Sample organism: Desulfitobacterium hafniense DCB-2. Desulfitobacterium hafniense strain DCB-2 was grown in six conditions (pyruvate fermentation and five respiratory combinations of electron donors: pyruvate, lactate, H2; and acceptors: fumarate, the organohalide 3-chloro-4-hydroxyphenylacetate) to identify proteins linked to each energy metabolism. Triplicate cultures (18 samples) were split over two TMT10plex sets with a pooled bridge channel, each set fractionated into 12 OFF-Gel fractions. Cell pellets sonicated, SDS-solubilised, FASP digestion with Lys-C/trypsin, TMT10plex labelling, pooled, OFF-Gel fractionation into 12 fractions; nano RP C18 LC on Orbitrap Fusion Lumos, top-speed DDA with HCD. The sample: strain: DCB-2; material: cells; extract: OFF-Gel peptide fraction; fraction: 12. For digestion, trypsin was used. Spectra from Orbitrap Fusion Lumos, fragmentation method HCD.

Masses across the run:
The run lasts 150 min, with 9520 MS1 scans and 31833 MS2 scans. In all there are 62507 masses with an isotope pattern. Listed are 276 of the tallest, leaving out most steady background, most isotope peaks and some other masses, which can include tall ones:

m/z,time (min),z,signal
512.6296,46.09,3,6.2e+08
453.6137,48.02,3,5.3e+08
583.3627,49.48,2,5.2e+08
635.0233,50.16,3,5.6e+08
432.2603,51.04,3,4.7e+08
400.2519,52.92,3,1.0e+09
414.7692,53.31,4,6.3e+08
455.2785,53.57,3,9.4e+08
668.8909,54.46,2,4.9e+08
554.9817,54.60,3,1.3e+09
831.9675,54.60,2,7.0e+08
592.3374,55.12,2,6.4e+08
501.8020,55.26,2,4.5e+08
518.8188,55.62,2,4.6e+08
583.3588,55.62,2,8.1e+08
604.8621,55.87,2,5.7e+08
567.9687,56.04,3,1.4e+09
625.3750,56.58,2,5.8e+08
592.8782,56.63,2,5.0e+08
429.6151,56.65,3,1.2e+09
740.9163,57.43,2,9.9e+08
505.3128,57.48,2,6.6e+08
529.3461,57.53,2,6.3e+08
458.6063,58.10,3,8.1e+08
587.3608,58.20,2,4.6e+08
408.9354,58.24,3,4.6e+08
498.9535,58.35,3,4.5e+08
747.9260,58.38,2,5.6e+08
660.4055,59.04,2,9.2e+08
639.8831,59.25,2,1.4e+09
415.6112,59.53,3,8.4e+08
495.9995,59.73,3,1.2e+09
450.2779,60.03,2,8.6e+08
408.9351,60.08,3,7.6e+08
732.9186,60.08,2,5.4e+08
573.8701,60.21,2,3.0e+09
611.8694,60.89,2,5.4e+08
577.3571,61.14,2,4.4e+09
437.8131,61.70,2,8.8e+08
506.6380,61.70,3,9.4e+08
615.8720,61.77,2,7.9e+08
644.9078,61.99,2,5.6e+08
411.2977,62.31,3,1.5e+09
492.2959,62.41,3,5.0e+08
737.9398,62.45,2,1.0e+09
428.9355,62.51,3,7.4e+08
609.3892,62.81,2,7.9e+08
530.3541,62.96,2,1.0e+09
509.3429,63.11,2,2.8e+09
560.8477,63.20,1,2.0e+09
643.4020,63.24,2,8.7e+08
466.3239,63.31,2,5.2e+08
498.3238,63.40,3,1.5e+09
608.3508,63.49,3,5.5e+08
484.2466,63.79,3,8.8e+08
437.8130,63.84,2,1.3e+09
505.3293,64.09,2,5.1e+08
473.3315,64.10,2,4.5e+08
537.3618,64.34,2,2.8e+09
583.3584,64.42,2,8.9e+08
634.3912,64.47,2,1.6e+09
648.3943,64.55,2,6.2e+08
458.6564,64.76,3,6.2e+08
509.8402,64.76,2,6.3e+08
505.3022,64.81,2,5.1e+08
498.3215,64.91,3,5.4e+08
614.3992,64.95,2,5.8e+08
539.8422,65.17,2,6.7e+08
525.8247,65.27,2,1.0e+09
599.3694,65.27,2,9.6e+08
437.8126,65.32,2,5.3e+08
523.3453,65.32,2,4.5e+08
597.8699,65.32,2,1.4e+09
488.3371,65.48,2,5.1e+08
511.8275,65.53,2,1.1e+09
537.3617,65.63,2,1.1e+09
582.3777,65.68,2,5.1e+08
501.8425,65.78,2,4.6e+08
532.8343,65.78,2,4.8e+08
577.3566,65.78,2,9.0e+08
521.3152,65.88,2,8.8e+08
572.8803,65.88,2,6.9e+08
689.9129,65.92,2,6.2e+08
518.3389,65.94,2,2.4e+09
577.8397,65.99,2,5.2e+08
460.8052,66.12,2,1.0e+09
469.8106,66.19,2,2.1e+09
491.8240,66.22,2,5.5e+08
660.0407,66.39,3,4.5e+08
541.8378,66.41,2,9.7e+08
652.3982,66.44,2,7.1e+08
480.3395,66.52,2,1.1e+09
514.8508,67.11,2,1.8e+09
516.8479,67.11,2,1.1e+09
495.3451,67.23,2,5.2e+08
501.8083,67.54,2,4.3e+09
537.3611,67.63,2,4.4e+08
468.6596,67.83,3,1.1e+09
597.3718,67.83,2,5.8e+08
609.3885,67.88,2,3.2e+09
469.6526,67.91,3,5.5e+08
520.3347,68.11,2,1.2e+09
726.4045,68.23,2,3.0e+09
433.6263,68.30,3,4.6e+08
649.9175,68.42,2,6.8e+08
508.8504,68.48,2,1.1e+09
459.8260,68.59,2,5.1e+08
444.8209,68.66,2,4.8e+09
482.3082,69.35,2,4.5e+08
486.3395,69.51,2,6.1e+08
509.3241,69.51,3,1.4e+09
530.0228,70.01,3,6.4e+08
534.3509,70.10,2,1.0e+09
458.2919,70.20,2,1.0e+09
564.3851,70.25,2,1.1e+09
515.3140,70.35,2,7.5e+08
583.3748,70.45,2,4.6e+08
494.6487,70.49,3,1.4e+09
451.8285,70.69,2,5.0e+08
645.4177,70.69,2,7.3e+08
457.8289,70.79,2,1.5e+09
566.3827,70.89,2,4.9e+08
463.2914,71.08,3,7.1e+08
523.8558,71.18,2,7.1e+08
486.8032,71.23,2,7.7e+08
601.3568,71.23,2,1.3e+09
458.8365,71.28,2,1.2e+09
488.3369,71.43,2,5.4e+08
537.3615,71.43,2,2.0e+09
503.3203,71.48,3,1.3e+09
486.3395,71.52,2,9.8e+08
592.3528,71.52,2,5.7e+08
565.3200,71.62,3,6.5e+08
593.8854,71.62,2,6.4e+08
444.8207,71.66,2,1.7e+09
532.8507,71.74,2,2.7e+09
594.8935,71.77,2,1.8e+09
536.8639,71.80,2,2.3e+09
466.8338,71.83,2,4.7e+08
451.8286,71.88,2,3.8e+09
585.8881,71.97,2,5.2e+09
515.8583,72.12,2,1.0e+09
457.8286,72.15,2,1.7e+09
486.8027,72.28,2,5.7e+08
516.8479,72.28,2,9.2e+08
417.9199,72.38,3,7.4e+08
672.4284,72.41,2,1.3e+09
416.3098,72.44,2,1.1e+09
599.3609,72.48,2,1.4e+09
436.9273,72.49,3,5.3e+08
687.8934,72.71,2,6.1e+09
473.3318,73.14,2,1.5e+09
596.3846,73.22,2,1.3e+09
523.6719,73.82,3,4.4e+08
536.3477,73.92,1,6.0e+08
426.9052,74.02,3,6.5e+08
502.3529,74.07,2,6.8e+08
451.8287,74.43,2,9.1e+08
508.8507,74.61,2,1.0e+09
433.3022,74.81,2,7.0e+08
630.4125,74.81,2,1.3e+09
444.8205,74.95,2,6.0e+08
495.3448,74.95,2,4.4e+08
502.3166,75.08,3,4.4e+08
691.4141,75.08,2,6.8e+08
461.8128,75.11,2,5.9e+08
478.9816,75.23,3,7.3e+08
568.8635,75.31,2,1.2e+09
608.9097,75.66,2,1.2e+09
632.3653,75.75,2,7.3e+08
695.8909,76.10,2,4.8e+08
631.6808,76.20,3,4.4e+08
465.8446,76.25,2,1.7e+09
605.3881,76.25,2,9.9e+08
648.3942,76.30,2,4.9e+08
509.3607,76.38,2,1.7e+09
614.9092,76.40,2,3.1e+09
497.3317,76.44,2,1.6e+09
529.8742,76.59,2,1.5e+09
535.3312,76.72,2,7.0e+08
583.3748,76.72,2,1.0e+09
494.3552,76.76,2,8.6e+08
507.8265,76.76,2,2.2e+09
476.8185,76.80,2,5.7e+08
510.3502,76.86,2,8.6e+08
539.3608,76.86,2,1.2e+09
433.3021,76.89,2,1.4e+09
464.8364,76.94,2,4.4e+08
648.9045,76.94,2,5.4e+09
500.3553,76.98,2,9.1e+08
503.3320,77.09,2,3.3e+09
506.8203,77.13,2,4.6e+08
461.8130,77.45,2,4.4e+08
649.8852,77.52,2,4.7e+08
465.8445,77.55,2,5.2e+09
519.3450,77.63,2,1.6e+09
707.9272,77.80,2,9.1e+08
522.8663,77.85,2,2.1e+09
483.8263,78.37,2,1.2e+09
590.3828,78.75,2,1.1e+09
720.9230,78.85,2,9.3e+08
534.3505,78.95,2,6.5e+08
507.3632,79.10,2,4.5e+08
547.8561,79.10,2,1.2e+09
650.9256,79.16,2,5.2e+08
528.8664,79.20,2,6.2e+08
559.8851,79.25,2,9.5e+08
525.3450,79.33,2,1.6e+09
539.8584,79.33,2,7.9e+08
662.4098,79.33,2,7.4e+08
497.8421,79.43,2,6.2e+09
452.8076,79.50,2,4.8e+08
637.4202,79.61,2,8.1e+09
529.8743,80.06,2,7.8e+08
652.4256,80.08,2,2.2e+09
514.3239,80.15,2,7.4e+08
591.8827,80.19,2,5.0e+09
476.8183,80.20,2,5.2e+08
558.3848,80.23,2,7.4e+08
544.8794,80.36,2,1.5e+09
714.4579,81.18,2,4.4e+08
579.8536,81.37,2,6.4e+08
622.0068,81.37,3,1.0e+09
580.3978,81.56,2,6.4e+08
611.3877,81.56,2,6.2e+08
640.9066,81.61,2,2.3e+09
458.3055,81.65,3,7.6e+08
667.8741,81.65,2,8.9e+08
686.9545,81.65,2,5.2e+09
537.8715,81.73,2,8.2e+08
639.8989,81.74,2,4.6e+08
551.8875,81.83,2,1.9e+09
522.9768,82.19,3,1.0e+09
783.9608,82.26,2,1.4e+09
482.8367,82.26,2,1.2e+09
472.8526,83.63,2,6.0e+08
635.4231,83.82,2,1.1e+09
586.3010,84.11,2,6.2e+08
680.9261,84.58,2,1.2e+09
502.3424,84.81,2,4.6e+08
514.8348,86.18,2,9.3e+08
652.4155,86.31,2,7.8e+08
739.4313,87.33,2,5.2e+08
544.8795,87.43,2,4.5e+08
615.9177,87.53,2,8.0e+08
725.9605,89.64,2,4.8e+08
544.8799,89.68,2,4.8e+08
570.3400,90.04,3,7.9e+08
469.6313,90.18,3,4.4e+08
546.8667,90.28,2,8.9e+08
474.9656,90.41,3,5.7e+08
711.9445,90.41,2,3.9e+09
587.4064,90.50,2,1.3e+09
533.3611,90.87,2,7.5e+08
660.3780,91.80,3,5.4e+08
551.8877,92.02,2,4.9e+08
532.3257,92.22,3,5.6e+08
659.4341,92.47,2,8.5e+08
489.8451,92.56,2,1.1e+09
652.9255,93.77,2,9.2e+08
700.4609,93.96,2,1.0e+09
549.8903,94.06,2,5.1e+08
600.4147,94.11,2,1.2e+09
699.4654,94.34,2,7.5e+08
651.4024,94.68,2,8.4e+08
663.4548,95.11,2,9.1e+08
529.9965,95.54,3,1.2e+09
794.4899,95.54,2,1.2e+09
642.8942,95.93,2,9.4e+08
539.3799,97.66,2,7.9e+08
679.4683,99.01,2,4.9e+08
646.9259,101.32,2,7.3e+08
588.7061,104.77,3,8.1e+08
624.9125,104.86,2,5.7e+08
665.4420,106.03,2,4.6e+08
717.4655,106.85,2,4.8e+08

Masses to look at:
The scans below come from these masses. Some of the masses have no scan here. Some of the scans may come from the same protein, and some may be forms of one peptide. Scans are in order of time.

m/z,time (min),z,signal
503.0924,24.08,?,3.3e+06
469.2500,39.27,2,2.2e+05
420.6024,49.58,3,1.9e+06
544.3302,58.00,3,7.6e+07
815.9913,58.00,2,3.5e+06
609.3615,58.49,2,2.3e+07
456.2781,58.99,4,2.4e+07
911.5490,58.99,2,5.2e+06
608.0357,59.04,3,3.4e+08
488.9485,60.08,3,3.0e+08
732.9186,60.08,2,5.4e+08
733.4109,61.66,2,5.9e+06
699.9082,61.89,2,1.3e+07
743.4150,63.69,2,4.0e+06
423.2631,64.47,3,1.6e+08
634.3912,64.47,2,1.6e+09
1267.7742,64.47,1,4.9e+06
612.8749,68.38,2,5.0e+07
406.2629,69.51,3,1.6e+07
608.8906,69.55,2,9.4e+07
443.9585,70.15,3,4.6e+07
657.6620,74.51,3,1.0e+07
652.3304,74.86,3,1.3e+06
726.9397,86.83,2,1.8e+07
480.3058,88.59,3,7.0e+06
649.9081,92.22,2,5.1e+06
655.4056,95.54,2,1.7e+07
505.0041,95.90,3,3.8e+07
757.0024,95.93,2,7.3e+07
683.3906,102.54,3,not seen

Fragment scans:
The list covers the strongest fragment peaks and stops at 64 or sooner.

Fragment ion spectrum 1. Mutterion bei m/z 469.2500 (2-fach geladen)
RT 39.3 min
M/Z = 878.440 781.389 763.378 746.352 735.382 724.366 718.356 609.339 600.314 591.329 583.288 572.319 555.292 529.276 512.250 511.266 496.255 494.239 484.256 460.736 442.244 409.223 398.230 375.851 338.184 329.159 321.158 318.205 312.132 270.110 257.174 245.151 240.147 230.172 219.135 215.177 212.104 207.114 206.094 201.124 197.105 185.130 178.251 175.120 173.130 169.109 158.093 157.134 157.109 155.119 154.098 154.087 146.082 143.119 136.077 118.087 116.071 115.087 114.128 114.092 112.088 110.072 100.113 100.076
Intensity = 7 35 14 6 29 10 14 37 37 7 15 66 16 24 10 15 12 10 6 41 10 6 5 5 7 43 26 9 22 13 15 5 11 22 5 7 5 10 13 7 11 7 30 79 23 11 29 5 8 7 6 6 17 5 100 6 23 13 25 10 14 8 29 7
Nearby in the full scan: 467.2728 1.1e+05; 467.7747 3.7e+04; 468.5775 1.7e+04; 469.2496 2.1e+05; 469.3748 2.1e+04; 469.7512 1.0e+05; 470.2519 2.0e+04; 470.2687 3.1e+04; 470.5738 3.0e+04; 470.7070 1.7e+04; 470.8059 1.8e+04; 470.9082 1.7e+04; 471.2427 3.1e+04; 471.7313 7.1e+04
Top candidate: RGDLSAYR
Reliability: secure
Source protein: DNA binding domain protein, excisionase family (Dhaf_4561, B8FWR4)
Peaks accounted for: 175.120 = y1 | 338.184 = y2 | 409.223 = y3 | 496.255 = y4 | 609.339 = y5 | 724.366 = y6 | 781.389 = y7 | 329.159 = b3 | 442.244 = b4 | 529.276 = b5 | 600.314 = b6 | 763.378 = b7 | 157.109 = y1-H2O | 158.093 = y1-NH3 | 321.158 = y2-NH3 | 591.329 = y5-H2O | 197.105 = b2-NH3 | 312.132 = b3-NH3 | 511.266 = b5-H2O | 512.250 = b5-NH3 | 583.288 = b6-NH3 | 746.352 = b7-NH3 | 572.319 = a6 | 735.382 = a7 | 460.736 = prec-NH3++ | 173.130 = int LS-CO | 201.124 = int LS | 112.088 = Imm-R-NH3 | 136.077 = Imm-Y

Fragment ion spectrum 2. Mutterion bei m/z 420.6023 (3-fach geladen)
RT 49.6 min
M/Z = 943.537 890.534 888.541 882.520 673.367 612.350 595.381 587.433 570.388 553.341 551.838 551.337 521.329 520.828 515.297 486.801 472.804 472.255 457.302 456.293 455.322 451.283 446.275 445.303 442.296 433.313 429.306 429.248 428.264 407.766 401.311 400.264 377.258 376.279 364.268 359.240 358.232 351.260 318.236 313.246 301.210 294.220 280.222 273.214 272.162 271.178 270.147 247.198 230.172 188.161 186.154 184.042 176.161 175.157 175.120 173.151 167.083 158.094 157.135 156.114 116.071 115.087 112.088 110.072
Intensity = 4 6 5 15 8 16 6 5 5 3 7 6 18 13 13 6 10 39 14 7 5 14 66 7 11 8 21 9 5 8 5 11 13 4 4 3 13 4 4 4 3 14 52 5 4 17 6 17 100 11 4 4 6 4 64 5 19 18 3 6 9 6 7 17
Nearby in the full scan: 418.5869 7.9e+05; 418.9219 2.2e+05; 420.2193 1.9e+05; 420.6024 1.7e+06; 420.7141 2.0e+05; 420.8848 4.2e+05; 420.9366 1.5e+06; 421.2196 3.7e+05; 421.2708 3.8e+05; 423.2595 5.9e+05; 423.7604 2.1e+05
Top candidate: (tmt)-K(tmt)P(ox)NSALR
Reliability: favoured
Source protein: Small ribosomal subunit protein uS12 (rpsL, B8G1W1), if the peptide is right
Peaks accounted for: 175.120 = y1 | 359.240 = y3 | 446.275 = y4 | 673.367 = y6 | 587.433 = b1 | 294.220 = b1++ | 407.766 = b3++ | 451.283 = b4++ | 486.801 = b5++ | 158.094 = y1-NH3 | 271.178 = y2-NH3 | 428.264 = y4-H2O | 429.248 = y4-NH3 | 272.162 = int SAL | 112.088 = Imm-R-NH3 | 230.172 = whole tag

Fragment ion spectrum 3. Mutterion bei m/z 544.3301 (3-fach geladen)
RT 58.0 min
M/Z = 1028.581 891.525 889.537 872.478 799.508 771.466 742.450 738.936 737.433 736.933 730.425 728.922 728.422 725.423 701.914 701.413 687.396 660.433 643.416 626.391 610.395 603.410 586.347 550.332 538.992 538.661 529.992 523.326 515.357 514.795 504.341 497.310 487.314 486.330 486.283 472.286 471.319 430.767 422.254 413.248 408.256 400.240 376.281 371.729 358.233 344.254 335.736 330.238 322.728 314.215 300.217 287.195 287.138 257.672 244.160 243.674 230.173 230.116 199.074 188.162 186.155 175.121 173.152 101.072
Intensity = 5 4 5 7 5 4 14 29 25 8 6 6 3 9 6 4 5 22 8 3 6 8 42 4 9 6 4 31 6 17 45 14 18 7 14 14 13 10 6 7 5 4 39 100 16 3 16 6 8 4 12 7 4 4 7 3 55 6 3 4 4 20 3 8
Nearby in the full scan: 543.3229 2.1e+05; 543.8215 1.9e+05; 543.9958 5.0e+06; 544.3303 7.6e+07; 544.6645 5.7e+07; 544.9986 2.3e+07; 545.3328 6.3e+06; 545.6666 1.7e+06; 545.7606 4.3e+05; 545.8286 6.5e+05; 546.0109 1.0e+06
Top candidate: (tmt)-GALDTQGVQK(tmt)R
Reliability: secure
Source protein: Small ribosomal subunit protein uS12 (rpsL, B8G1W1)
Peaks accounted for: 175.121 = y1 | 523.326 = y7++ | 287.195 = b1 | 358.233 = b2 | 471.319 = b3 | 586.347 = b4 | 687.396 = b5 | 872.478 = b7 | 515.357 = y2-NH3 | 643.416 = y3-NH3 | 799.508 = y5-NH3 | 330.238 = a2 | 538.661 = prec-NH3+++ | 287.138 = int TQG | 101.072 = Imm-Q | 230.173 = whole tag | 538.992 = prec-NH3+++ isotope

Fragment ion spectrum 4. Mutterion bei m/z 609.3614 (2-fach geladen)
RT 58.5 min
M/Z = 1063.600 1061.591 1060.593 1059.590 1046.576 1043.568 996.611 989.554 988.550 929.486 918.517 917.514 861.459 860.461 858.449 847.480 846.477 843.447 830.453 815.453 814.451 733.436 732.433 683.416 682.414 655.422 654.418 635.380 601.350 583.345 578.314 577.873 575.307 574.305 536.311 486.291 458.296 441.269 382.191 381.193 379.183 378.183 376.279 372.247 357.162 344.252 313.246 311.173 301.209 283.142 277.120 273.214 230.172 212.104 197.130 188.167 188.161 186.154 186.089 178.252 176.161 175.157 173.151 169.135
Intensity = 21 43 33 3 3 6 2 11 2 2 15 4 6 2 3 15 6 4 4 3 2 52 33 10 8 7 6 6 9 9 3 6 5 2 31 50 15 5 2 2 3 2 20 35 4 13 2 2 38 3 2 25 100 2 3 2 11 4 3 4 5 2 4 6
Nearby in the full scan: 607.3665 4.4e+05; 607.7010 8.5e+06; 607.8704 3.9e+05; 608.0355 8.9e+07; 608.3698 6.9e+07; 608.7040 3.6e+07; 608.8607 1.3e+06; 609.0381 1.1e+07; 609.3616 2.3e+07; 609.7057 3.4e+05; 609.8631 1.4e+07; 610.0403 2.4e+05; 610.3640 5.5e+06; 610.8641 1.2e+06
Top candidate: (tmt)-AANPVC(cam)K(tmt)
Reliability: secure
Source protein: Radical SAM domain protein (Dhaf_4173, B8FTT9)
Peaks accounted for: 376.279 = y1 | 536.311 = y2 | 635.380 = y3 | 732.433 = y4 | 846.477 = y5 | 917.514 = y6 | 301.209 = b1 | 372.247 = b2 | 486.291 = b3 | 583.345 = b4 | 682.414 = b5 | 273.214 = a1 | 344.252 = a2 | 458.296 = a3 | 654.418 = a5 | 283.142 = int ANP | 311.173 = int NPV | 357.162 = int PVC(cam) | 230.172 = whole tag

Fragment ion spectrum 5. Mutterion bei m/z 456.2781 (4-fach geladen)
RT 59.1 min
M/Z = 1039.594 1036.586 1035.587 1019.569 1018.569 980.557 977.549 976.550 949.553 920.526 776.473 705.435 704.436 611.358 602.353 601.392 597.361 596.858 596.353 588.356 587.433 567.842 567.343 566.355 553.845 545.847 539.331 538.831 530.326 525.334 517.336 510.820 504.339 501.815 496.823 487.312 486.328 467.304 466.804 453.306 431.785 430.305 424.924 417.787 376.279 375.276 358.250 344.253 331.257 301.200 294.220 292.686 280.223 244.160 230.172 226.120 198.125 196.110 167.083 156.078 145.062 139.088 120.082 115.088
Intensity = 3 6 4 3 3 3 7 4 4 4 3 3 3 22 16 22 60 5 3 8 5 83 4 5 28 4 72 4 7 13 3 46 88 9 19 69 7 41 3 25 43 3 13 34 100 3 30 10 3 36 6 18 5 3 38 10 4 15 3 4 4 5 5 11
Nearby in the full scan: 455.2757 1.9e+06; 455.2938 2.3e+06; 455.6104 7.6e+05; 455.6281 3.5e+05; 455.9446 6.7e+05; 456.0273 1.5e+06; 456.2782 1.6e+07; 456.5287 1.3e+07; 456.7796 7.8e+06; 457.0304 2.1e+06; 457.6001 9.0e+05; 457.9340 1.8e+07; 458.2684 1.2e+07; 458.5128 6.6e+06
Top candidate: (tmt)-K(tmt)QFASGGSPQK(tmt)
Reliability: secure
Source protein: Small ribosomal subunit protein uS12 (rpsL, B8G1W1)
Peaks accounted for: 376.279 = y1 | 504.339 = y2 | 601.392 = y3 | 301.200 = y3++ | 587.433 = b1 | 294.220 = b1++ | 358.250 = b2++ | 431.785 = b3++ | 467.304 = b4++ | 510.820 = b5++ | 539.331 = b6++ | 567.842 = b7++ | 611.358 = b8++ | 486.328 = y2-H2O | 487.312 = y2-NH3 | 244.160 = y2-NH3++ | 292.686 = y3-NH3++ | 501.815 = b5-H2O++ | 530.326 = b6-H2O++ | 602.353 = b8-H2O++ | 145.062 = int SG | 198.125 = int PQ-CO | 226.120 = int PQ | 120.082 = Imm-F | 230.172 = whole tag

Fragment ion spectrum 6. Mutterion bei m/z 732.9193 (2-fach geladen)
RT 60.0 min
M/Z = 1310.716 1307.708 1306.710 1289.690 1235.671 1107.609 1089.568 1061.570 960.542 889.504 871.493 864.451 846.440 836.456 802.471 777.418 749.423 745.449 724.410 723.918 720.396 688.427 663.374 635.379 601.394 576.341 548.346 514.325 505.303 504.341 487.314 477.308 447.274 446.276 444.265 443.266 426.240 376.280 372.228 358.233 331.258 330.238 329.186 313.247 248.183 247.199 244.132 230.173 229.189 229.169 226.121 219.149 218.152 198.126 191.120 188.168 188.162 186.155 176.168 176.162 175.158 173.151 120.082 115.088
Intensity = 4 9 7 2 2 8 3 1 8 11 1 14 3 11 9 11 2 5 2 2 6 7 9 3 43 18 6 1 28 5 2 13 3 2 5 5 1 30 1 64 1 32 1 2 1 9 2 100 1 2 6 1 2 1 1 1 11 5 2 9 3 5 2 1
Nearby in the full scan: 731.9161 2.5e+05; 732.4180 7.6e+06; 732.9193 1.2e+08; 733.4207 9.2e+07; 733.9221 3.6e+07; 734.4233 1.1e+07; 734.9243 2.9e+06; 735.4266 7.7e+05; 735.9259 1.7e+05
Compared with scan 5, the neutral mass is about 357.26 Da lighter. Shared peaks include scan 5's y1, y2 and y3.
Top candidate: (tmt)-QFASGGSPQK(tmt)
Reliability: secure
Source protein: Small ribosomal subunit protein uS12 (rpsL, B8G1W1)
Peaks accounted for: 376.280 = y1 | 504.341 = y2 | 601.394 = y3 | 688.427 = y4 | 745.449 = y5 | 802.471 = y6 | 889.504 = y7 | 960.542 = y8 | 1107.609 = y9 | 358.233 = b1 | 505.303 = b2 | 576.341 = b3 | 663.374 = b4 | 720.396 = b5 | 777.418 = b6 | 864.451 = b7 | 1089.568 = b9 | 487.314 = y2-NH3 | 871.493 = y7-H2O | 846.440 = b7-H2O | 330.238 = a1 | 477.308 = a2 | 548.346 = a3 | 635.379 = a4 | 749.423 = a6 | 836.456 = a7 | 1061.570 = a9 | 723.918 = prec-H2O++ | 724.410 = prec-NH3++ | 198.126 = int PQ-CO | 226.121 = int PQ | 120.082 = Imm-F | 230.173 = whole tag

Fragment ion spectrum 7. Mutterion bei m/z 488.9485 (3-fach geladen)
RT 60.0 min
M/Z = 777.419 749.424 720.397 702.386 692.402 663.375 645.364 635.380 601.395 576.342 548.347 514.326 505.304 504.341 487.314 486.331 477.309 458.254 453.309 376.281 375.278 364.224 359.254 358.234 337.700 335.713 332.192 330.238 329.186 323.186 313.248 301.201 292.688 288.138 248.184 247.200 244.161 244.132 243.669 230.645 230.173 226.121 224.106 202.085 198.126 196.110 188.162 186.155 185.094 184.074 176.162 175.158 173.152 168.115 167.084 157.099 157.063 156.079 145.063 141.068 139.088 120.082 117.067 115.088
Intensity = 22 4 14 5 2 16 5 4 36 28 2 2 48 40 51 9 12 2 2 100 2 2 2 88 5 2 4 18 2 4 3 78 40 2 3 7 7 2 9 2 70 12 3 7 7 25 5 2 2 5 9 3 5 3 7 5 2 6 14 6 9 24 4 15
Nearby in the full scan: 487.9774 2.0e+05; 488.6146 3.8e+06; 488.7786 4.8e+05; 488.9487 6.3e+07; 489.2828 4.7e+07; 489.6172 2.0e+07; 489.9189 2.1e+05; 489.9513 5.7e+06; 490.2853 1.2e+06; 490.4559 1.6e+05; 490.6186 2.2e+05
Same neutral mass as scan 6, in a different charge state and at about the same time. Shared peaks include that scan's b2, b3, b4, b5, b6, y1, y2 and y3.
Top candidate: (tmt)-QFASGGSPQK(tmt)
Reliability: secure
Source protein: Small ribosomal subunit protein uS12 (rpsL, B8G1W1)
Peaks accounted for: 376.281 = y1 | 504.341 = y2 | 601.395 = y3 | 301.201 = y3++ | 358.234 = b1 | 505.304 = b2 | 576.342 = b3 | 663.375 = b4 | 720.397 = b5 | 777.419 = b6 | 359.254 = y1-NH3 | 486.331 = y2-H2O | 487.314 = y2-NH3 | 244.161 = y2-NH3++ | 292.688 = y3-NH3++ | 335.713 = y4-H2O++ | 364.224 = y5-H2O++ | 645.364 = b4-H2O | 702.386 = b5-H2O | 330.238 = a1 | 477.309 = a2 | 548.347 = a3 | 635.380 = a4 | 692.402 = a5 | 749.424 = a6 | 117.067 = int SG-CO | 145.063 = int SG | 157.099 = int SP-CO | 167.084 = int SP-H2O | 184.074 = int SGG-H2O | 185.094 = int SP | 198.126 = int PQ-CO | 202.085 = int SGG | 226.121 = int PQ | 120.082 = Imm-F | 230.173 = whole tag

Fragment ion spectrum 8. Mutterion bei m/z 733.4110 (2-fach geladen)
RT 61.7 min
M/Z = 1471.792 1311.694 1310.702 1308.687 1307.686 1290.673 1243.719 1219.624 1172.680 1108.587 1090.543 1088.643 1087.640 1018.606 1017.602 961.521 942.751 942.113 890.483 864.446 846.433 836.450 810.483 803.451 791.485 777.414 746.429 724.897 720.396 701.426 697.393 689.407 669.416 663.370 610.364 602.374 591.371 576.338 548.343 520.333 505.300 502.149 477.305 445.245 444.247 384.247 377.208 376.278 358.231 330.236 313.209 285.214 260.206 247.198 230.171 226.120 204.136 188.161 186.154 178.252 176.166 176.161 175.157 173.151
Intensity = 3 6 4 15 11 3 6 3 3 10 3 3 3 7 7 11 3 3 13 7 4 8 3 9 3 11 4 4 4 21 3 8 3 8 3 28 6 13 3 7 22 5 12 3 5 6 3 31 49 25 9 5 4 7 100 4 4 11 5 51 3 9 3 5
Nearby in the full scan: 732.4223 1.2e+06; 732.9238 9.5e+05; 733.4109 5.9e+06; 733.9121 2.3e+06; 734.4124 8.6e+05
Relative to scan 6, this peptide measures about 0.98 Da heavier. The peaks in common include scan 6's b1, b2, b3, b4, b5, b6, b7 and y1. Moved by the same mass: that scan's b9 to 1090.543, y3 to 602.374, y4 to 689.407, y5 to 746.429, y6 to 803.451.
Top candidate: (tmt)-QFASGGSPQ(deam)K(tmt)
Reliability: secure
Source protein: Small ribosomal subunit protein uS12 (rpsL, B8G1W1)
Peaks accounted for: 376.278 = y1 | 602.374 = y3 | 689.407 = y4 | 746.429 = y5 | 803.451 = y6 | 890.483 = y7 | 961.521 = y8 | 1108.587 = y9 | 358.231 = b1 | 505.300 = b2 | 576.338 = b3 | 663.370 = b4 | 720.396 = b5 | 777.414 = b6 | 864.446 = b7 | 1090.543 = b9 | 846.433 = b7-H2O | 330.236 = a1 | 477.305 = a2 | 548.343 = a3 | 836.450 = a7 | 724.897 = prec-NH3++ | 230.171 = whole tag

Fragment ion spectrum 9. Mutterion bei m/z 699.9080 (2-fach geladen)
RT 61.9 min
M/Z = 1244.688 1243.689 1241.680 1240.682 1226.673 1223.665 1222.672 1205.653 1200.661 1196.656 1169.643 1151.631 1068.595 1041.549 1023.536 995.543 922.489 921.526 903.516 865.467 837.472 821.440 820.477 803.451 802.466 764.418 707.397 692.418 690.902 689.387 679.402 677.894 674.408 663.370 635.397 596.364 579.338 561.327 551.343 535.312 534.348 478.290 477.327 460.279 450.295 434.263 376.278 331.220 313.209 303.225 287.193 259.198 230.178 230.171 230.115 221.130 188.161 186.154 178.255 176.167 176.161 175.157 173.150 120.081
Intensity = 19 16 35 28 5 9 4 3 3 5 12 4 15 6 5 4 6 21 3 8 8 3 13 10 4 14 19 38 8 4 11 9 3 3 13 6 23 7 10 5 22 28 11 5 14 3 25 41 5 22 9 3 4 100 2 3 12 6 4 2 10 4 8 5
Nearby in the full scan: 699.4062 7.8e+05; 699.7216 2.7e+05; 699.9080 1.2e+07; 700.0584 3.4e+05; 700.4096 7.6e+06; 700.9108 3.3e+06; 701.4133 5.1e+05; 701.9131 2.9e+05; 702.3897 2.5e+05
Top candidate: (tmt)-TFTQGTGTK(tmt)
Reliability: secure
Source protein: Major facilitator superfamily MFS_1 (Dhaf_0381, B8G1S5)
Peaks accounted for: 376.278 = y1 | 477.327 = y2 | 534.348 = y3 | 635.397 = y4 | 692.418 = y5 | 820.477 = y6 | 921.526 = y7 | 1068.595 = y8 | 331.220 = b1 | 478.290 = b2 | 579.338 = b3 | 707.397 = b4 | 764.418 = b5 | 865.467 = b6 | 922.489 = b7 | 1023.536 = b8 | 674.408 = y5-H2O | 802.466 = y6-H2O | 803.451 = y6-NH3 | 903.516 = y7-H2O | 460.279 = b2-H2O | 561.327 = b3-H2O | 689.387 = b4-H2O | 303.225 = a1 | 450.295 = a2 | 551.343 = a3 | 679.402 = a4 | 837.472 = a6 | 995.543 = a8 | 690.902 = prec-H2O++ | 230.115 = int TQ | 120.081 = Imm-F | 230.171 = whole tag

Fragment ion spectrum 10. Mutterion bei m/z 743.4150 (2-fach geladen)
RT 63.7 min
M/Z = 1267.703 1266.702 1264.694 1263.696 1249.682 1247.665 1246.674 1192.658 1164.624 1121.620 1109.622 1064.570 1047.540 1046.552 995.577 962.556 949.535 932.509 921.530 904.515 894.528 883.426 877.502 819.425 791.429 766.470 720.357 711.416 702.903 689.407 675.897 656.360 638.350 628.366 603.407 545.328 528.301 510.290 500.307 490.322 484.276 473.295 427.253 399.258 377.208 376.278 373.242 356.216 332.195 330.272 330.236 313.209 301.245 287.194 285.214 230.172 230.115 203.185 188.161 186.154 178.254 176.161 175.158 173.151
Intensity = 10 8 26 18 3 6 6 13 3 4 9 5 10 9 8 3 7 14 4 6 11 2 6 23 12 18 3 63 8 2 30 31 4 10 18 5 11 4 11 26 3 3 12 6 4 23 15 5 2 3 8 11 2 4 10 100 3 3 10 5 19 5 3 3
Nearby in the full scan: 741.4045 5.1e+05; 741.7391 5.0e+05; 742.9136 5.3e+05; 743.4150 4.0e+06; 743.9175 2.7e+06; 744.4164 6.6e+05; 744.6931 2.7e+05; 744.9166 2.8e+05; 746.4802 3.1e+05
Top candidate: (tmt)-M(ox)NTQYLNK(tmt)
Reliability: secure
Source protein: Major facilitator superfamily MFS_1 (Dhaf_0381, B8G1S5)
Peaks accounted for: 376.278 = y1 | 490.322 = y2 | 603.407 = y3 | 766.470 = y4 | 894.528 = y5 | 995.577 = y6 | 1109.622 = y7 | 377.208 = b1 | 720.357 = b4 | 883.426 = b5 | 473.295 = y2-NH3 | 877.502 = y5-NH3 | 427.253 = b2-CH4SO | 528.301 = b3-CH4SO | 656.360 = b4-CH4SO | 819.425 = b5-CH4SO | 932.509 = b6-CH4SO | 1046.552 = b7-CH4SO | 711.416 = prec-CH4SO++ | 230.172 = whole tag

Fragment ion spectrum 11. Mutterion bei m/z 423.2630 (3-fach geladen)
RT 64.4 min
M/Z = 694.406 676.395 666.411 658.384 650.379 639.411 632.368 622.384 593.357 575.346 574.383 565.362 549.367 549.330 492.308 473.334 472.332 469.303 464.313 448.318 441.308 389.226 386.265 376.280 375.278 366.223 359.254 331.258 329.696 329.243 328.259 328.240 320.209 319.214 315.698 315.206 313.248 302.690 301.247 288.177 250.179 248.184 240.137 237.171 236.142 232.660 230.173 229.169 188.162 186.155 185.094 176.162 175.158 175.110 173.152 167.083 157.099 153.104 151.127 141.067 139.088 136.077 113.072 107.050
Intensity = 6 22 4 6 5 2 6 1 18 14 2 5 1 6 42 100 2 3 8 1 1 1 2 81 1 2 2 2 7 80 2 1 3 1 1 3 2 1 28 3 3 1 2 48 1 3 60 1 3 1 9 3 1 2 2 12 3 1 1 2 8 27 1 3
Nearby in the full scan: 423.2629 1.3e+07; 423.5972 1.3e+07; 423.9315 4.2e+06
Top candidate: (tmt)-VYTTTPK(tmt)
Reliability: secure
Source protein: Small ribosomal subunit protein uS12 (rpsL, B8G1W1)
Peaks accounted for: 376.280 = y1 | 473.334 = y2 | 237.171 = y2++ | 574.383 = y3 | 329.243 = b1 | 492.308 = b2 | 593.357 = b3 | 694.406 = b4 | 359.254 = y1-NH3 | 575.346 = b3-H2O | 676.395 = b4-H2O | 301.247 = a1 | 464.313 = a2 | 565.362 = a3 | 666.411 = a4 | 136.077 = Imm-Y | 230.173 = whole tag

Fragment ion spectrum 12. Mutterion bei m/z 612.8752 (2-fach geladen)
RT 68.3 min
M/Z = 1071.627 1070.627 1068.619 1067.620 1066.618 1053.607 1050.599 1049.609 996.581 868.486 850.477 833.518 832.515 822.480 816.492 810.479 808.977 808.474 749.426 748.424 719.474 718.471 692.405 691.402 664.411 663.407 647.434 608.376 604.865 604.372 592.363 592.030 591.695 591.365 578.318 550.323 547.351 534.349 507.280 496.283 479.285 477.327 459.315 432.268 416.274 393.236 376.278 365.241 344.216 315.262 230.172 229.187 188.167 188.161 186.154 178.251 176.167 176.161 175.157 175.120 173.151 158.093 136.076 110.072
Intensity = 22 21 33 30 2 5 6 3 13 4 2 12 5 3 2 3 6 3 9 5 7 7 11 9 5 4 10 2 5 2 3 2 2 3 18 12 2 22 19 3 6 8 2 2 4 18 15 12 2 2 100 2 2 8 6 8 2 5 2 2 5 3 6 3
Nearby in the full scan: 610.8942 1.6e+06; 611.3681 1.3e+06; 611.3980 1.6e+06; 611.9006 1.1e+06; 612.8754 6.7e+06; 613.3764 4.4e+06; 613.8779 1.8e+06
Top candidate: (tmt)-YNALGTK(tmt)
Reliability: secure
Source protein: ATPase (Dhaf_4450, B8FVQ3)
Peaks accounted for: 376.278 = y1 | 477.327 = y2 | 534.349 = y3 | 647.434 = y4 | 718.471 = y5 | 832.515 = y6 | 393.236 = b1 | 507.280 = b2 | 578.318 = b3 | 691.402 = b4 | 748.424 = b5 | 459.315 = y2-H2O | 365.241 = a1 | 479.285 = a2 | 550.323 = a3 | 663.407 = a4 | 136.076 = Imm-Y | 230.172 = whole tag

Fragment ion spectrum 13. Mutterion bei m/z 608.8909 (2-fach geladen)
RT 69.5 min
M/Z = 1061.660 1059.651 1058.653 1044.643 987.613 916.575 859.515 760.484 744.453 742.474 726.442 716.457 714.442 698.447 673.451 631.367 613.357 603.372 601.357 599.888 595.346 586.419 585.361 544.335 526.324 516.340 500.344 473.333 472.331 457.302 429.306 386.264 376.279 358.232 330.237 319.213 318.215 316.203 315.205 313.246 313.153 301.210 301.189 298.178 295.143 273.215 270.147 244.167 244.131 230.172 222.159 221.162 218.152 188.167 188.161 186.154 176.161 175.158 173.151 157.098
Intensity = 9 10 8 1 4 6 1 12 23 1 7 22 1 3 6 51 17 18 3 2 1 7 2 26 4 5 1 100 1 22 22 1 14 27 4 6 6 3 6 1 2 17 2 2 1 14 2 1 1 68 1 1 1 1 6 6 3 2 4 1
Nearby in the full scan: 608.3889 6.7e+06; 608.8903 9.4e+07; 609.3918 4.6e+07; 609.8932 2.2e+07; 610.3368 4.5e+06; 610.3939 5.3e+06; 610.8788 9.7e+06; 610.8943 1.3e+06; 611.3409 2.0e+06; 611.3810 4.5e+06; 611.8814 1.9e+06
Top candidate: (tmt)-AGVSSLPK(tmt)
Reliability: secure
Source protein: Swt1-like HEPN domain-containing protein (Dhaf_0639, B8FV58)
Peaks accounted for: 376.279 = y1 | 473.333 = y2 | 586.419 = y3 | 673.451 = y4 | 760.484 = y5 | 916.575 = y7 | 301.210 = b1 | 358.232 = b2 | 457.302 = b3 | 544.335 = b4 | 631.367 = b5 | 744.453 = b6 | 742.474 = y5-H2O | 526.324 = b4-H2O | 613.357 = b5-H2O | 726.442 = b6-H2O | 273.215 = a1 | 330.237 = a2 | 429.306 = a3 | 516.340 = a4 | 603.372 = a5 | 716.457 = a6 | 599.888 = prec-H2O++ | 157.098 = int GV | 244.131 = int GVS | 298.178 = int SLP | 230.172 = whole tag

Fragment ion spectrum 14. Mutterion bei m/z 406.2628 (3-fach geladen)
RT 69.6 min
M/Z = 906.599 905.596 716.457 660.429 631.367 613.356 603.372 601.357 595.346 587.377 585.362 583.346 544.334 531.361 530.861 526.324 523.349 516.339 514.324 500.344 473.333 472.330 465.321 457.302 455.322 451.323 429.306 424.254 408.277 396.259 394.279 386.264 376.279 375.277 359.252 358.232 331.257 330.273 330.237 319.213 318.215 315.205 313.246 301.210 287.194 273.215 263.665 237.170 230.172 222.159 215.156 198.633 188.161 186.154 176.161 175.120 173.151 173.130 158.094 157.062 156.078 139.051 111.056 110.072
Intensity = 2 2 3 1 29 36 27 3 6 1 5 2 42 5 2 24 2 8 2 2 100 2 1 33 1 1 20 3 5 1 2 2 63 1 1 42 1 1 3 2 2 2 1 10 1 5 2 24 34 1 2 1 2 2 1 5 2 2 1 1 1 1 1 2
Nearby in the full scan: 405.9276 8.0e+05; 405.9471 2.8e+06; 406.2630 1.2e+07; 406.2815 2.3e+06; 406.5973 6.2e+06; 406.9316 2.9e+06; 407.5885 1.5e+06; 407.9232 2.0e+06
The same neutral mass as scan 13, in a different charge state and at about the same time. Recurring here: scan 13's b1, b2, b3, b4, b5, y1 and y2.
Top candidate: (tmt)-AGVSSLPK(tmt)
Reliability: secure
Source protein: Swt1-like HEPN domain-containing protein (Dhaf_0639, B8FV58)
Peaks accounted for: 376.279 = y1 | 473.333 = y2 | 237.170 = y2++ | 301.210 = b1 | 358.232 = b2 | 457.302 = b3 | 544.334 = b4 | 631.367 = b5 | 359.252 = y1-NH3 | 455.322 = y2-H2O | 526.324 = b4-H2O | 613.356 = b5-H2O | 273.215 = a1 | 330.237 = a2 | 429.306 = a3 | 516.339 = a4 | 603.372 = a5 | 230.172 = whole tag

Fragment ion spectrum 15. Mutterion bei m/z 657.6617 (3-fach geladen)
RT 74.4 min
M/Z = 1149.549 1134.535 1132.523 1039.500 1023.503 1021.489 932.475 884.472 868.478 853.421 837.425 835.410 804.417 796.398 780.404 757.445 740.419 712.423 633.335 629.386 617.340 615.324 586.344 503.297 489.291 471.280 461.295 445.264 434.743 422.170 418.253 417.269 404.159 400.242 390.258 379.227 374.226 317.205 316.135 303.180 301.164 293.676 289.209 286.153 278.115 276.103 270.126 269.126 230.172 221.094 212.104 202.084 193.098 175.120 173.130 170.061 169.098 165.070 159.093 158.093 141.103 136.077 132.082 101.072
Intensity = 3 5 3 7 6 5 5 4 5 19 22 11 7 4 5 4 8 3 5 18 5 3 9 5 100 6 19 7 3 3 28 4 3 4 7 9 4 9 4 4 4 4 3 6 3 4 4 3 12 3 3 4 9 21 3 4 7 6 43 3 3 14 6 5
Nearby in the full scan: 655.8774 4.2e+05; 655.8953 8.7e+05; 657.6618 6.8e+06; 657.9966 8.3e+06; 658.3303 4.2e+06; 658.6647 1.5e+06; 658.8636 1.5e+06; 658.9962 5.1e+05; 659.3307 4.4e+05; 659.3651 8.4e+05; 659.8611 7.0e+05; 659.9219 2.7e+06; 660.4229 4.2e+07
Top candidate: (tmt)-STAPAM(ox)QW(ox)GYNSLQR
Reliability: uncertain
Source protein: Small ribosomal subunit protein uS12 (rpsL, B8G1W1), if the peptide is right
Peaks accounted for: 175.120 = y1 | 303.180 = y2 | 503.297 = y4 | 617.340 = y5 | 780.404 = y6 | 837.425 = y7 | 1039.500 = y8 | 317.205 = b1 | 418.253 = b2 | 489.291 = b3 | 586.344 = b4 | 804.417 = b6 | 932.475 = b7 | 158.093 = y1-NH3 | 286.153 = y2-NH3 | 1021.489 = y8-H2O | 1149.549 = y9-H2O | 400.242 = b2-H2O | 471.280 = b3-H2O | 740.419 = b6-CH4SO | 868.478 = b7-CH4SO | 289.209 = a1 | 390.258 = a2 | 461.295 = a3 | 141.103 = int AP-CO | 169.098 = int AP | 193.098 = int GY-CO | 202.084 = int NS | 221.094 = int GY | 276.103 = int M(ox)Q | 278.115 = int YN | 316.135 = int PAM(ox) | 422.170 = int GYNS | 101.072 = Imm-Q | 136.077 = Imm-Y | 159.093 = Imm-W | 230.172 = whole tag

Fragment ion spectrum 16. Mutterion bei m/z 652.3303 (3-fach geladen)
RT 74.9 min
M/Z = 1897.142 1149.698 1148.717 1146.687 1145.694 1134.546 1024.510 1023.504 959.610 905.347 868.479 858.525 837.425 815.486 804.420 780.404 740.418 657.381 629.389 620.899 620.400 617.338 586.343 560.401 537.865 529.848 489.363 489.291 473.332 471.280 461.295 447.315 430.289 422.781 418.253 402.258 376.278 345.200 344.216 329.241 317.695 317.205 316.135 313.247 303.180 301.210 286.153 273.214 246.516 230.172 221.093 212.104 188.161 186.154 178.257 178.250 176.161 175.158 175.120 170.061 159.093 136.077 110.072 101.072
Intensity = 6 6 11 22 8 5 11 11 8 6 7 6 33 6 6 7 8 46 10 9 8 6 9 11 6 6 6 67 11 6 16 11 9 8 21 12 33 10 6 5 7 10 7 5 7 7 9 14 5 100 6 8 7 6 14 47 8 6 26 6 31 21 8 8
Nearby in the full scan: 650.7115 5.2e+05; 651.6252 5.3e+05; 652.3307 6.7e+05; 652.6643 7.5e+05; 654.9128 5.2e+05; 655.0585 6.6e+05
Top candidate: (tmt)-STAPAM(ox)QWGYNSLQR
Reliability: secure
Source protein: Small ribosomal subunit protein uS12 (rpsL, B8G1W1)
Peaks accounted for: 175.120 = y1 | 303.180 = y2 | 617.338 = y5 | 780.404 = y6 | 837.425 = y7 | 1023.504 = y8 | 317.205 = b1 | 418.253 = b2 | 489.291 = b3 | 586.343 = b4 | 657.381 = b5 | 804.420 = b6 | 286.153 = y2-NH3 | 1134.546 = y9-NH3 | 471.280 = b3-H2O | 740.418 = b6-CH4SO | 868.479 = b7-CH4SO | 461.295 = a3 | 629.389 = a5 | 316.135 = int PAM(ox) | 101.072 = Imm-Q | 136.077 = Imm-Y | 159.093 = Imm-W | 230.172 = whole tag | 1024.510 = y8 isotope

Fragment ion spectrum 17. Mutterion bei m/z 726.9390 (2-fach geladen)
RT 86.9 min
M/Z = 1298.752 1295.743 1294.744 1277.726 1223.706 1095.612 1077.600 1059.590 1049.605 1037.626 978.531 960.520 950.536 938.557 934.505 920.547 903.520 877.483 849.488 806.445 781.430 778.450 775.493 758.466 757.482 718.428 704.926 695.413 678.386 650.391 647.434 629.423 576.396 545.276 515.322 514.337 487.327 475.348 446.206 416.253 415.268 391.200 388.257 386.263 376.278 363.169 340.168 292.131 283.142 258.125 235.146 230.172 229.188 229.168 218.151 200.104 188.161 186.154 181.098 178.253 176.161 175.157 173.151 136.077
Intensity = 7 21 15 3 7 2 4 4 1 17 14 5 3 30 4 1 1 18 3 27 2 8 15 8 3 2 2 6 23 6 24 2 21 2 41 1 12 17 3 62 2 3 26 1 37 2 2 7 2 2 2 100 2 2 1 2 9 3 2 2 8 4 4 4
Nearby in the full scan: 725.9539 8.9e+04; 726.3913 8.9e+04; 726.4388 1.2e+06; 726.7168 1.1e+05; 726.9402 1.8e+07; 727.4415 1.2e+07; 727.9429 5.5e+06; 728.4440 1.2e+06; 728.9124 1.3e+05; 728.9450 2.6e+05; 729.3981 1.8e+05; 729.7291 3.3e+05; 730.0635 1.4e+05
Top candidate: (tmt)-WVYQATVK(tmt)
Reliability: secure
Source protein: Carbamoyl phosphate synthase small chain (carA, B8FT11)
Peaks accounted for: 376.278 = y1 | 475.348 = y2 | 576.396 = y3 | 647.434 = y4 | 775.493 = y5 | 938.557 = y6 | 1037.626 = y7 | 416.253 = b1 | 515.322 = b2 | 678.386 = b3 | 806.445 = b4 | 877.483 = b5 | 978.531 = b6 | 1077.600 = b7 | 629.423 = y4-H2O | 757.482 = y5-H2O | 758.466 = y5-NH3 | 920.547 = y6-H2O | 960.520 = b6-H2O | 1059.590 = b7-H2O | 388.257 = a1 | 487.327 = a2 | 650.391 = a3 | 778.450 = a4 | 849.488 = a5 | 950.536 = a6 | 1049.605 = a7 | 718.428 = prec-NH3++ | 200.104 = int QA | 292.131 = int YQ | 363.169 = int YQA | 391.200 = int VYQ | 136.077 = Imm-Y | 230.172 = whole tag

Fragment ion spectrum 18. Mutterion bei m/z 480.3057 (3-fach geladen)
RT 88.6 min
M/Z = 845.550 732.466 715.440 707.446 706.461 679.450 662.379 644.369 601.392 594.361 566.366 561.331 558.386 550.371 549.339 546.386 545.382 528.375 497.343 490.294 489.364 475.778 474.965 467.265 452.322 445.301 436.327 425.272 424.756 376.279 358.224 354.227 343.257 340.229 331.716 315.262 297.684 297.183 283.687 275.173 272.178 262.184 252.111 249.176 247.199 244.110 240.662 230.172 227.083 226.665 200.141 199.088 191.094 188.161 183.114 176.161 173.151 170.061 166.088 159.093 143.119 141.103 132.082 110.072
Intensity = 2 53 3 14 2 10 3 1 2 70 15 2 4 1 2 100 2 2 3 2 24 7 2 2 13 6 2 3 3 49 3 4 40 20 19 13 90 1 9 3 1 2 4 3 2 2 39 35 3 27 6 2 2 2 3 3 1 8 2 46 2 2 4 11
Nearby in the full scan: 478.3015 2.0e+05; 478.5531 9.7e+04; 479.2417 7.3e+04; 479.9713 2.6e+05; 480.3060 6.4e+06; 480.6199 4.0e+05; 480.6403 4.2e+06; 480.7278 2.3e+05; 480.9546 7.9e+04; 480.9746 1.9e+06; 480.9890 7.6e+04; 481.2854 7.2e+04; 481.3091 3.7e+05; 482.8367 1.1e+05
Top candidate: (tmt)-LHNIWGLK(tmt)
Reliability: secure
Source protein: Carbamoyl phosphate synthase small chain (carA, B8FT11)
Peaks accounted for: 376.279 = y1 | 489.364 = y2 | 546.386 = y3 | 732.466 = y4 | 845.550 = y5 | 343.257 = b1 | 240.662 = b2++ | 594.361 = b3 | 297.684 = b3++ | 707.446 = b4 | 354.227 = b4++ | 475.778 = b6++ | 528.375 = y3-H2O | 715.440 = y4-NH3 | 358.224 = y4-NH3++ | 467.265 = b6-NH3++ | 315.262 = a1 | 452.322 = a2 | 566.366 = a3 | 679.450 = a4 | 244.110 = int WG | 252.111 = int HN | 110.072 = Imm-H | 159.093 = Imm-W | 230.172 = whole tag

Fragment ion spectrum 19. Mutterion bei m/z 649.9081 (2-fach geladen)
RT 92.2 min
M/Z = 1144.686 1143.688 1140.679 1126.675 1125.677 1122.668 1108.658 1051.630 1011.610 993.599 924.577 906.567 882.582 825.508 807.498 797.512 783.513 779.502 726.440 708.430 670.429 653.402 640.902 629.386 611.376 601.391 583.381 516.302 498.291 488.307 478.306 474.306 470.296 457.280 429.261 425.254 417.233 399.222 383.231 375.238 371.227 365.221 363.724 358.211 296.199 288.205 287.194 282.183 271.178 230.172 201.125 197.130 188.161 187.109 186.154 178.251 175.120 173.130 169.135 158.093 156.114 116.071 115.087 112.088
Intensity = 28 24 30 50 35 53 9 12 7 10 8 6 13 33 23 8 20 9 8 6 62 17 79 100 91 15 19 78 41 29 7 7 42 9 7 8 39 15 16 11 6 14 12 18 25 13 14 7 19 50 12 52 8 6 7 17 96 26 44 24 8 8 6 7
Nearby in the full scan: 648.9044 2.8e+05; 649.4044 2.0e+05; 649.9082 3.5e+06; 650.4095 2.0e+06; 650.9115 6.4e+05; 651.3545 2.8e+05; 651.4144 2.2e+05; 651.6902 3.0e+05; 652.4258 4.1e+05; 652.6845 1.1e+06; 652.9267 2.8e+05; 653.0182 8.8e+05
Top candidate: unassigned

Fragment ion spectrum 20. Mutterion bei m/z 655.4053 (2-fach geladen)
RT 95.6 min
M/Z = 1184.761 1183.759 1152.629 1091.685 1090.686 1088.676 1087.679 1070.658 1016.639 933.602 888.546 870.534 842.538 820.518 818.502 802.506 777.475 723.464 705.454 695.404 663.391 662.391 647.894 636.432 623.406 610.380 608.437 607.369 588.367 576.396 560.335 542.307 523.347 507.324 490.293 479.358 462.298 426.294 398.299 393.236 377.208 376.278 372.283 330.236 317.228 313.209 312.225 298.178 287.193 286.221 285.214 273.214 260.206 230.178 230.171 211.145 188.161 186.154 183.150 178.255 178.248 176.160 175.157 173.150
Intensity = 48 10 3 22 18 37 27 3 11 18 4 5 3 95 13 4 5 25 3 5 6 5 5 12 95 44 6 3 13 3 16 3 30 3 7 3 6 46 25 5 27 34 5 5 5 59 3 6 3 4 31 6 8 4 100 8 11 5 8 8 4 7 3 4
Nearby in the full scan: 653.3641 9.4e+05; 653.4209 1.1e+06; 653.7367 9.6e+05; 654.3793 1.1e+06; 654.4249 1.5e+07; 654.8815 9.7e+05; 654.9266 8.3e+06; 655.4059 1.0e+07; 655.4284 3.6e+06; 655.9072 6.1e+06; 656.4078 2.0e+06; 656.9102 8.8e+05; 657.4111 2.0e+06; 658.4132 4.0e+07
Top candidate: (tmt)-M(ox)LPLSFK(tmt)
Reliability: secure
Source protein: ATPase (Dhaf_4450, B8FVQ3)
Peaks accounted for: 376.278 = y1 | 523.347 = y2 | 610.380 = y3 | 723.464 = y4 | 820.518 = y5 | 933.602 = y6 | 377.208 = b1 | 490.293 = b2 | 705.454 = y4-H2O | 802.506 = y5-H2O | 426.294 = b2-CH4SO | 636.432 = b4-CH4SO | 870.534 = b6-CH4SO | 462.298 = a2 | 623.406 = prec-CH4SO++ | 298.178 = int PLS | 230.171 = whole tag

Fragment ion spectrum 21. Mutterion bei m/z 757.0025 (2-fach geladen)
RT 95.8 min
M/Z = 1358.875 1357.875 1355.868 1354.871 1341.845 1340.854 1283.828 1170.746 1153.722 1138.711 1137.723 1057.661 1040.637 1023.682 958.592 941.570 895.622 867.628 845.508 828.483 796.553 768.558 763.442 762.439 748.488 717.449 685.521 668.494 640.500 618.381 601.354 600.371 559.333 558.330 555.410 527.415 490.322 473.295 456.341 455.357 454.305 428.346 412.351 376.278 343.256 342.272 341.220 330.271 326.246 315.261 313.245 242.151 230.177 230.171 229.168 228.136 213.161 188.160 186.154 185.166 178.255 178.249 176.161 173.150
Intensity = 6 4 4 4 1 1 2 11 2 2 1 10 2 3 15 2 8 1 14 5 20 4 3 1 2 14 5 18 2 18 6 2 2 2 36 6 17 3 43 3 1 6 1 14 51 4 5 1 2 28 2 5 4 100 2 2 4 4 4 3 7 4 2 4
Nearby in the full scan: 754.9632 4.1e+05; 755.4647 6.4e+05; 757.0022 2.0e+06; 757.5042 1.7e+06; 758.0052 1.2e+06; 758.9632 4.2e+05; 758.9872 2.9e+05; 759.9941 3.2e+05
Top candidate: (tmt)-IIVLQVQNK(tmt)
Reliability: secure
Source protein: Chemotaxis protein CheW (Dhaf_4154, B8FTS0)
Peaks accounted for: 376.278 = y1 | 490.322 = y2 | 618.381 = y3 | 717.449 = y4 | 845.508 = y5 | 958.592 = y6 | 1057.661 = y7 | 1170.746 = y8 | 343.256 = b1 | 456.341 = b2 | 555.410 = b3 | 668.494 = b4 | 796.553 = b5 | 895.622 = b6 | 1023.682 = b7 | 1137.723 = b8 | 473.295 = y2-NH3 | 600.371 = y3-H2O | 601.354 = y3-NH3 | 828.483 = y5-NH3 | 941.570 = y6-NH3 | 1040.637 = y7-NH3 | 1153.722 = y8-NH3 | 315.261 = a1 | 428.346 = a2 | 527.415 = a3 | 640.500 = a4 | 768.558 = a5 | 867.628 = a6 | 748.488 = prec-NH3++ | 185.166 = int IV-CO | 213.161 = int IV | 228.136 = int QV | 242.151 = int LQ | 326.246 = int IVL | 341.220 = int VLQ | 454.305 = int IVLQ | 230.171 = whole tag

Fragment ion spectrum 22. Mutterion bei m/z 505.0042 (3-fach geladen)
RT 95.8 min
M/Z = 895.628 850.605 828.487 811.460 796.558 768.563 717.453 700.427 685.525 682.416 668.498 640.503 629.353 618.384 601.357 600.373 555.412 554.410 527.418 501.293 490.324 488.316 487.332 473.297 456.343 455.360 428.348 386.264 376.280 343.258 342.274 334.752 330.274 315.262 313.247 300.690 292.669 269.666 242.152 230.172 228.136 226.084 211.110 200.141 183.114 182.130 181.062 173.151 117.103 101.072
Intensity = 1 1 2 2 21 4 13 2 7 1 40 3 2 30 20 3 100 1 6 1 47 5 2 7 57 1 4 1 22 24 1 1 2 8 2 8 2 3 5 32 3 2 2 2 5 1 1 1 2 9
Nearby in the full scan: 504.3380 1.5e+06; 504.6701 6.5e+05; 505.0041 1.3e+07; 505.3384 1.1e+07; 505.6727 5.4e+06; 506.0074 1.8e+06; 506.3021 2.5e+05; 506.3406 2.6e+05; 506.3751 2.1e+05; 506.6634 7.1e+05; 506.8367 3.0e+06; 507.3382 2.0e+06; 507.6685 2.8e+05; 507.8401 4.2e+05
The same neutral mass as scan 21, at another charge and at about the same time. The peaks in common include that scan's b3, b4, b5, b6, y1, y2, y3 and y4.
Top candidate: (tmt)-IIVLQVQNK(tmt)
Reliability: secure
Source protein: Chemotaxis protein CheW (Dhaf_4154, B8FTS0)
Peaks accounted for: 376.280 = y1 | 490.324 = y2 | 618.384 = y3 | 717.453 = y4 | 343.258 = b1 | 456.343 = b2 | 555.412 = b3 | 668.498 = b4 | 796.558 = b5 | 895.628 = b6 | 473.297 = y2-NH3 | 600.373 = y3-H2O | 601.357 = y3-NH3 | 700.427 = y4-NH3 | 828.487 = y5-NH3 | 315.262 = a1 | 428.348 = a2 | 527.418 = a3 | 640.503 = a4 | 768.563 = a5 | 200.141 = int QV-CO | 228.136 = int QV | 242.152 = int LQ | 101.072 = Imm-Q | 230.172 = whole tag

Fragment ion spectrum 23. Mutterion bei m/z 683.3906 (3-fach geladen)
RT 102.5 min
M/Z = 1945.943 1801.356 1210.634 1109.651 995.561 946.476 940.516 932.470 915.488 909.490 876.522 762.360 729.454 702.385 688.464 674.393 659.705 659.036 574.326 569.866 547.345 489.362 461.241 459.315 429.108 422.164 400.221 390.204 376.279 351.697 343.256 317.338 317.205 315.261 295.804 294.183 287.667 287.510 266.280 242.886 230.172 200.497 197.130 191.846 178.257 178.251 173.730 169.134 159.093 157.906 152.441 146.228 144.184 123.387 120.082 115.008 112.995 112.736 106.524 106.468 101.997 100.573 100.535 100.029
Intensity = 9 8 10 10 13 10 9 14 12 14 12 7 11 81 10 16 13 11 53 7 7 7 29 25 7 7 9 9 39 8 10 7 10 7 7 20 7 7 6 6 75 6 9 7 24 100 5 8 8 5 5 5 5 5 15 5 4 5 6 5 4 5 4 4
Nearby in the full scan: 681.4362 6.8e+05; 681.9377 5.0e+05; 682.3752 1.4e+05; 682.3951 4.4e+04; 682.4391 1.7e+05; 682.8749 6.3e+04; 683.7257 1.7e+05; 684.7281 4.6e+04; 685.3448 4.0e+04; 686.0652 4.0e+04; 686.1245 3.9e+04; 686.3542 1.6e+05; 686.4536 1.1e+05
Top candidate: (tmt)-C(cam)AIQPPVIFGNVM(ox)K(tmt)
Reliability: secure
Source protein: Radical SAM domain protein (Dhaf_4173, B8FTT9)
Peaks accounted for: 376.279 = y1 | 940.516 = y6 | 390.204 = b1 | 461.241 = b2 | 574.326 = b3 | 702.385 = b4 | 995.561 = b7 | 459.315 = y2-CH4SO | 729.454 = y5-CH4SO | 876.522 = y6-CH4SO | 674.393 = a4 | 294.183 = int PPV | 120.082 = Imm-F | 230.172 = whole tag

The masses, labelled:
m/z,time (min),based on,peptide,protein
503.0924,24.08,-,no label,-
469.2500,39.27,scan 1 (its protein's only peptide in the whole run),RGDLSAYR,"DNA binding domain protein, excisionase family (B8FWR4) (rests on one peptide)"
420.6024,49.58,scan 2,(tmt)-K(tmt)P(ox)NSALR (uncertain),"rpsL, if the peptide is right"
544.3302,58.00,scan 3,(tmt)-GALDTQGVQK(tmt)R,rpsL
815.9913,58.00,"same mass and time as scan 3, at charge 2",(tmt)-GALDTQGVQK(tmt)R,rpsL
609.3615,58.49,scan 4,(tmt)-AANPVC(cam)K(tmt),Radical SAM domain protein (B8FTT9)
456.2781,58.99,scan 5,(tmt)-K(tmt)QFASGGSPQK(tmt),rpsL
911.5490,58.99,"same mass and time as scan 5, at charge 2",(tmt)-K(tmt)QFASGGSPQK(tmt),rpsL
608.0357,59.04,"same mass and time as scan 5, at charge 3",(tmt)-K(tmt)QFASGGSPQK(tmt),rpsL
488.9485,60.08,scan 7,(tmt)-QFASGGSPQK(tmt),rpsL
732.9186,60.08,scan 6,(tmt)-QFASGGSPQK(tmt),rpsL
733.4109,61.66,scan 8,(tmt)-QFASGGSPQ(deam)K(tmt),rpsL
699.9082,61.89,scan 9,(tmt)-TFTQGTGTK(tmt),Major facilitator superfamily MFS_1 (B8G1S5)
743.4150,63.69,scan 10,(tmt)-M(ox)NTQYLNK(tmt),Major facilitator superfamily MFS_1 (B8G1S5)
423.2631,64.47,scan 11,(tmt)-VYTTTPK(tmt),rpsL
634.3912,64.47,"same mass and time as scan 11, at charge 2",(tmt)-VYTTTPK(tmt),rpsL
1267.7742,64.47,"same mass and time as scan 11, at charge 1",(tmt)-VYTTTPK(tmt),rpsL
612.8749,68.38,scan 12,(tmt)-YNALGTK(tmt),ATPase (B8FVQ3)
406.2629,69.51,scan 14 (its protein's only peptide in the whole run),(tmt)-AGVSSLPK(tmt),Swt1-like HEPN domain-containing protein (B8FV58) (rests on one peptide)
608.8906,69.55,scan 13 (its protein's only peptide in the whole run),(tmt)-AGVSSLPK(tmt),Swt1-like HEPN domain-containing protein (B8FV58) (rests on one peptide)
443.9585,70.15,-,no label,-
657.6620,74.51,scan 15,(tmt)-STAPAM(ox)QW(ox)GYNSLQR (uncertain),"rpsL, if the peptide is right"
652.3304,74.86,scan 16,(tmt)-STAPAM(ox)QWGYNSLQR,rpsL
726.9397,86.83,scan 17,(tmt)-WVYQATVK(tmt),carA
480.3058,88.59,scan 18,(tmt)-LHNIWGLK(tmt),carA
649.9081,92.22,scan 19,no label,-
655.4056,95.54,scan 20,(tmt)-M(ox)LPLSFK(tmt),ATPase (B8FVQ3)
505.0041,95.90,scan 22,(tmt)-IIVLQVQNK(tmt),Chemotaxis protein CheW (B8FTS0)
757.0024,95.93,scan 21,(tmt)-IIVLQVQNK(tmt),Chemotaxis protein CheW (B8FTS0)
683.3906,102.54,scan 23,(tmt)-C(cam)AIQPPVIFGNVM(ox)K(tmt),Radical SAM domain protein (B8FTT9)

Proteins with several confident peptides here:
- Scans 3, 5, 6, 7, 8, 11 and 16: 5 peptides of Small ribosomal subunit protein uS12 (rpsL, B8G1W1). These scans cover residues 19-44, 51-57 and 114-124 of its 140 residues. Scans 2 and 15 may belong here too.
- Scans 4 and 23: 2 peptides of Radical SAM domain protein (Dhaf_4173, B8FTT9). These scans cover residues 258-271 and 295-301 of its 344 residues.
- Scans 9 and 10: 2 peptides of Major facilitator superfamily MFS_1 (Dhaf_0381, B8G1S5). These scans cover residues 1-8 and 395-403 of its 407 residues.
- Scans 12 and 20: 2 peptides of ATPase (Dhaf_4450, B8FVQ3). These scans cover residues 140-146 and 289-295 of its 398 residues.
- Scans 17 and 18: 2 peptides of Carbamoyl phosphate synthase small chain (carA, B8FT11). These scans cover residues 107-114 and 162-169 of its 367 residues.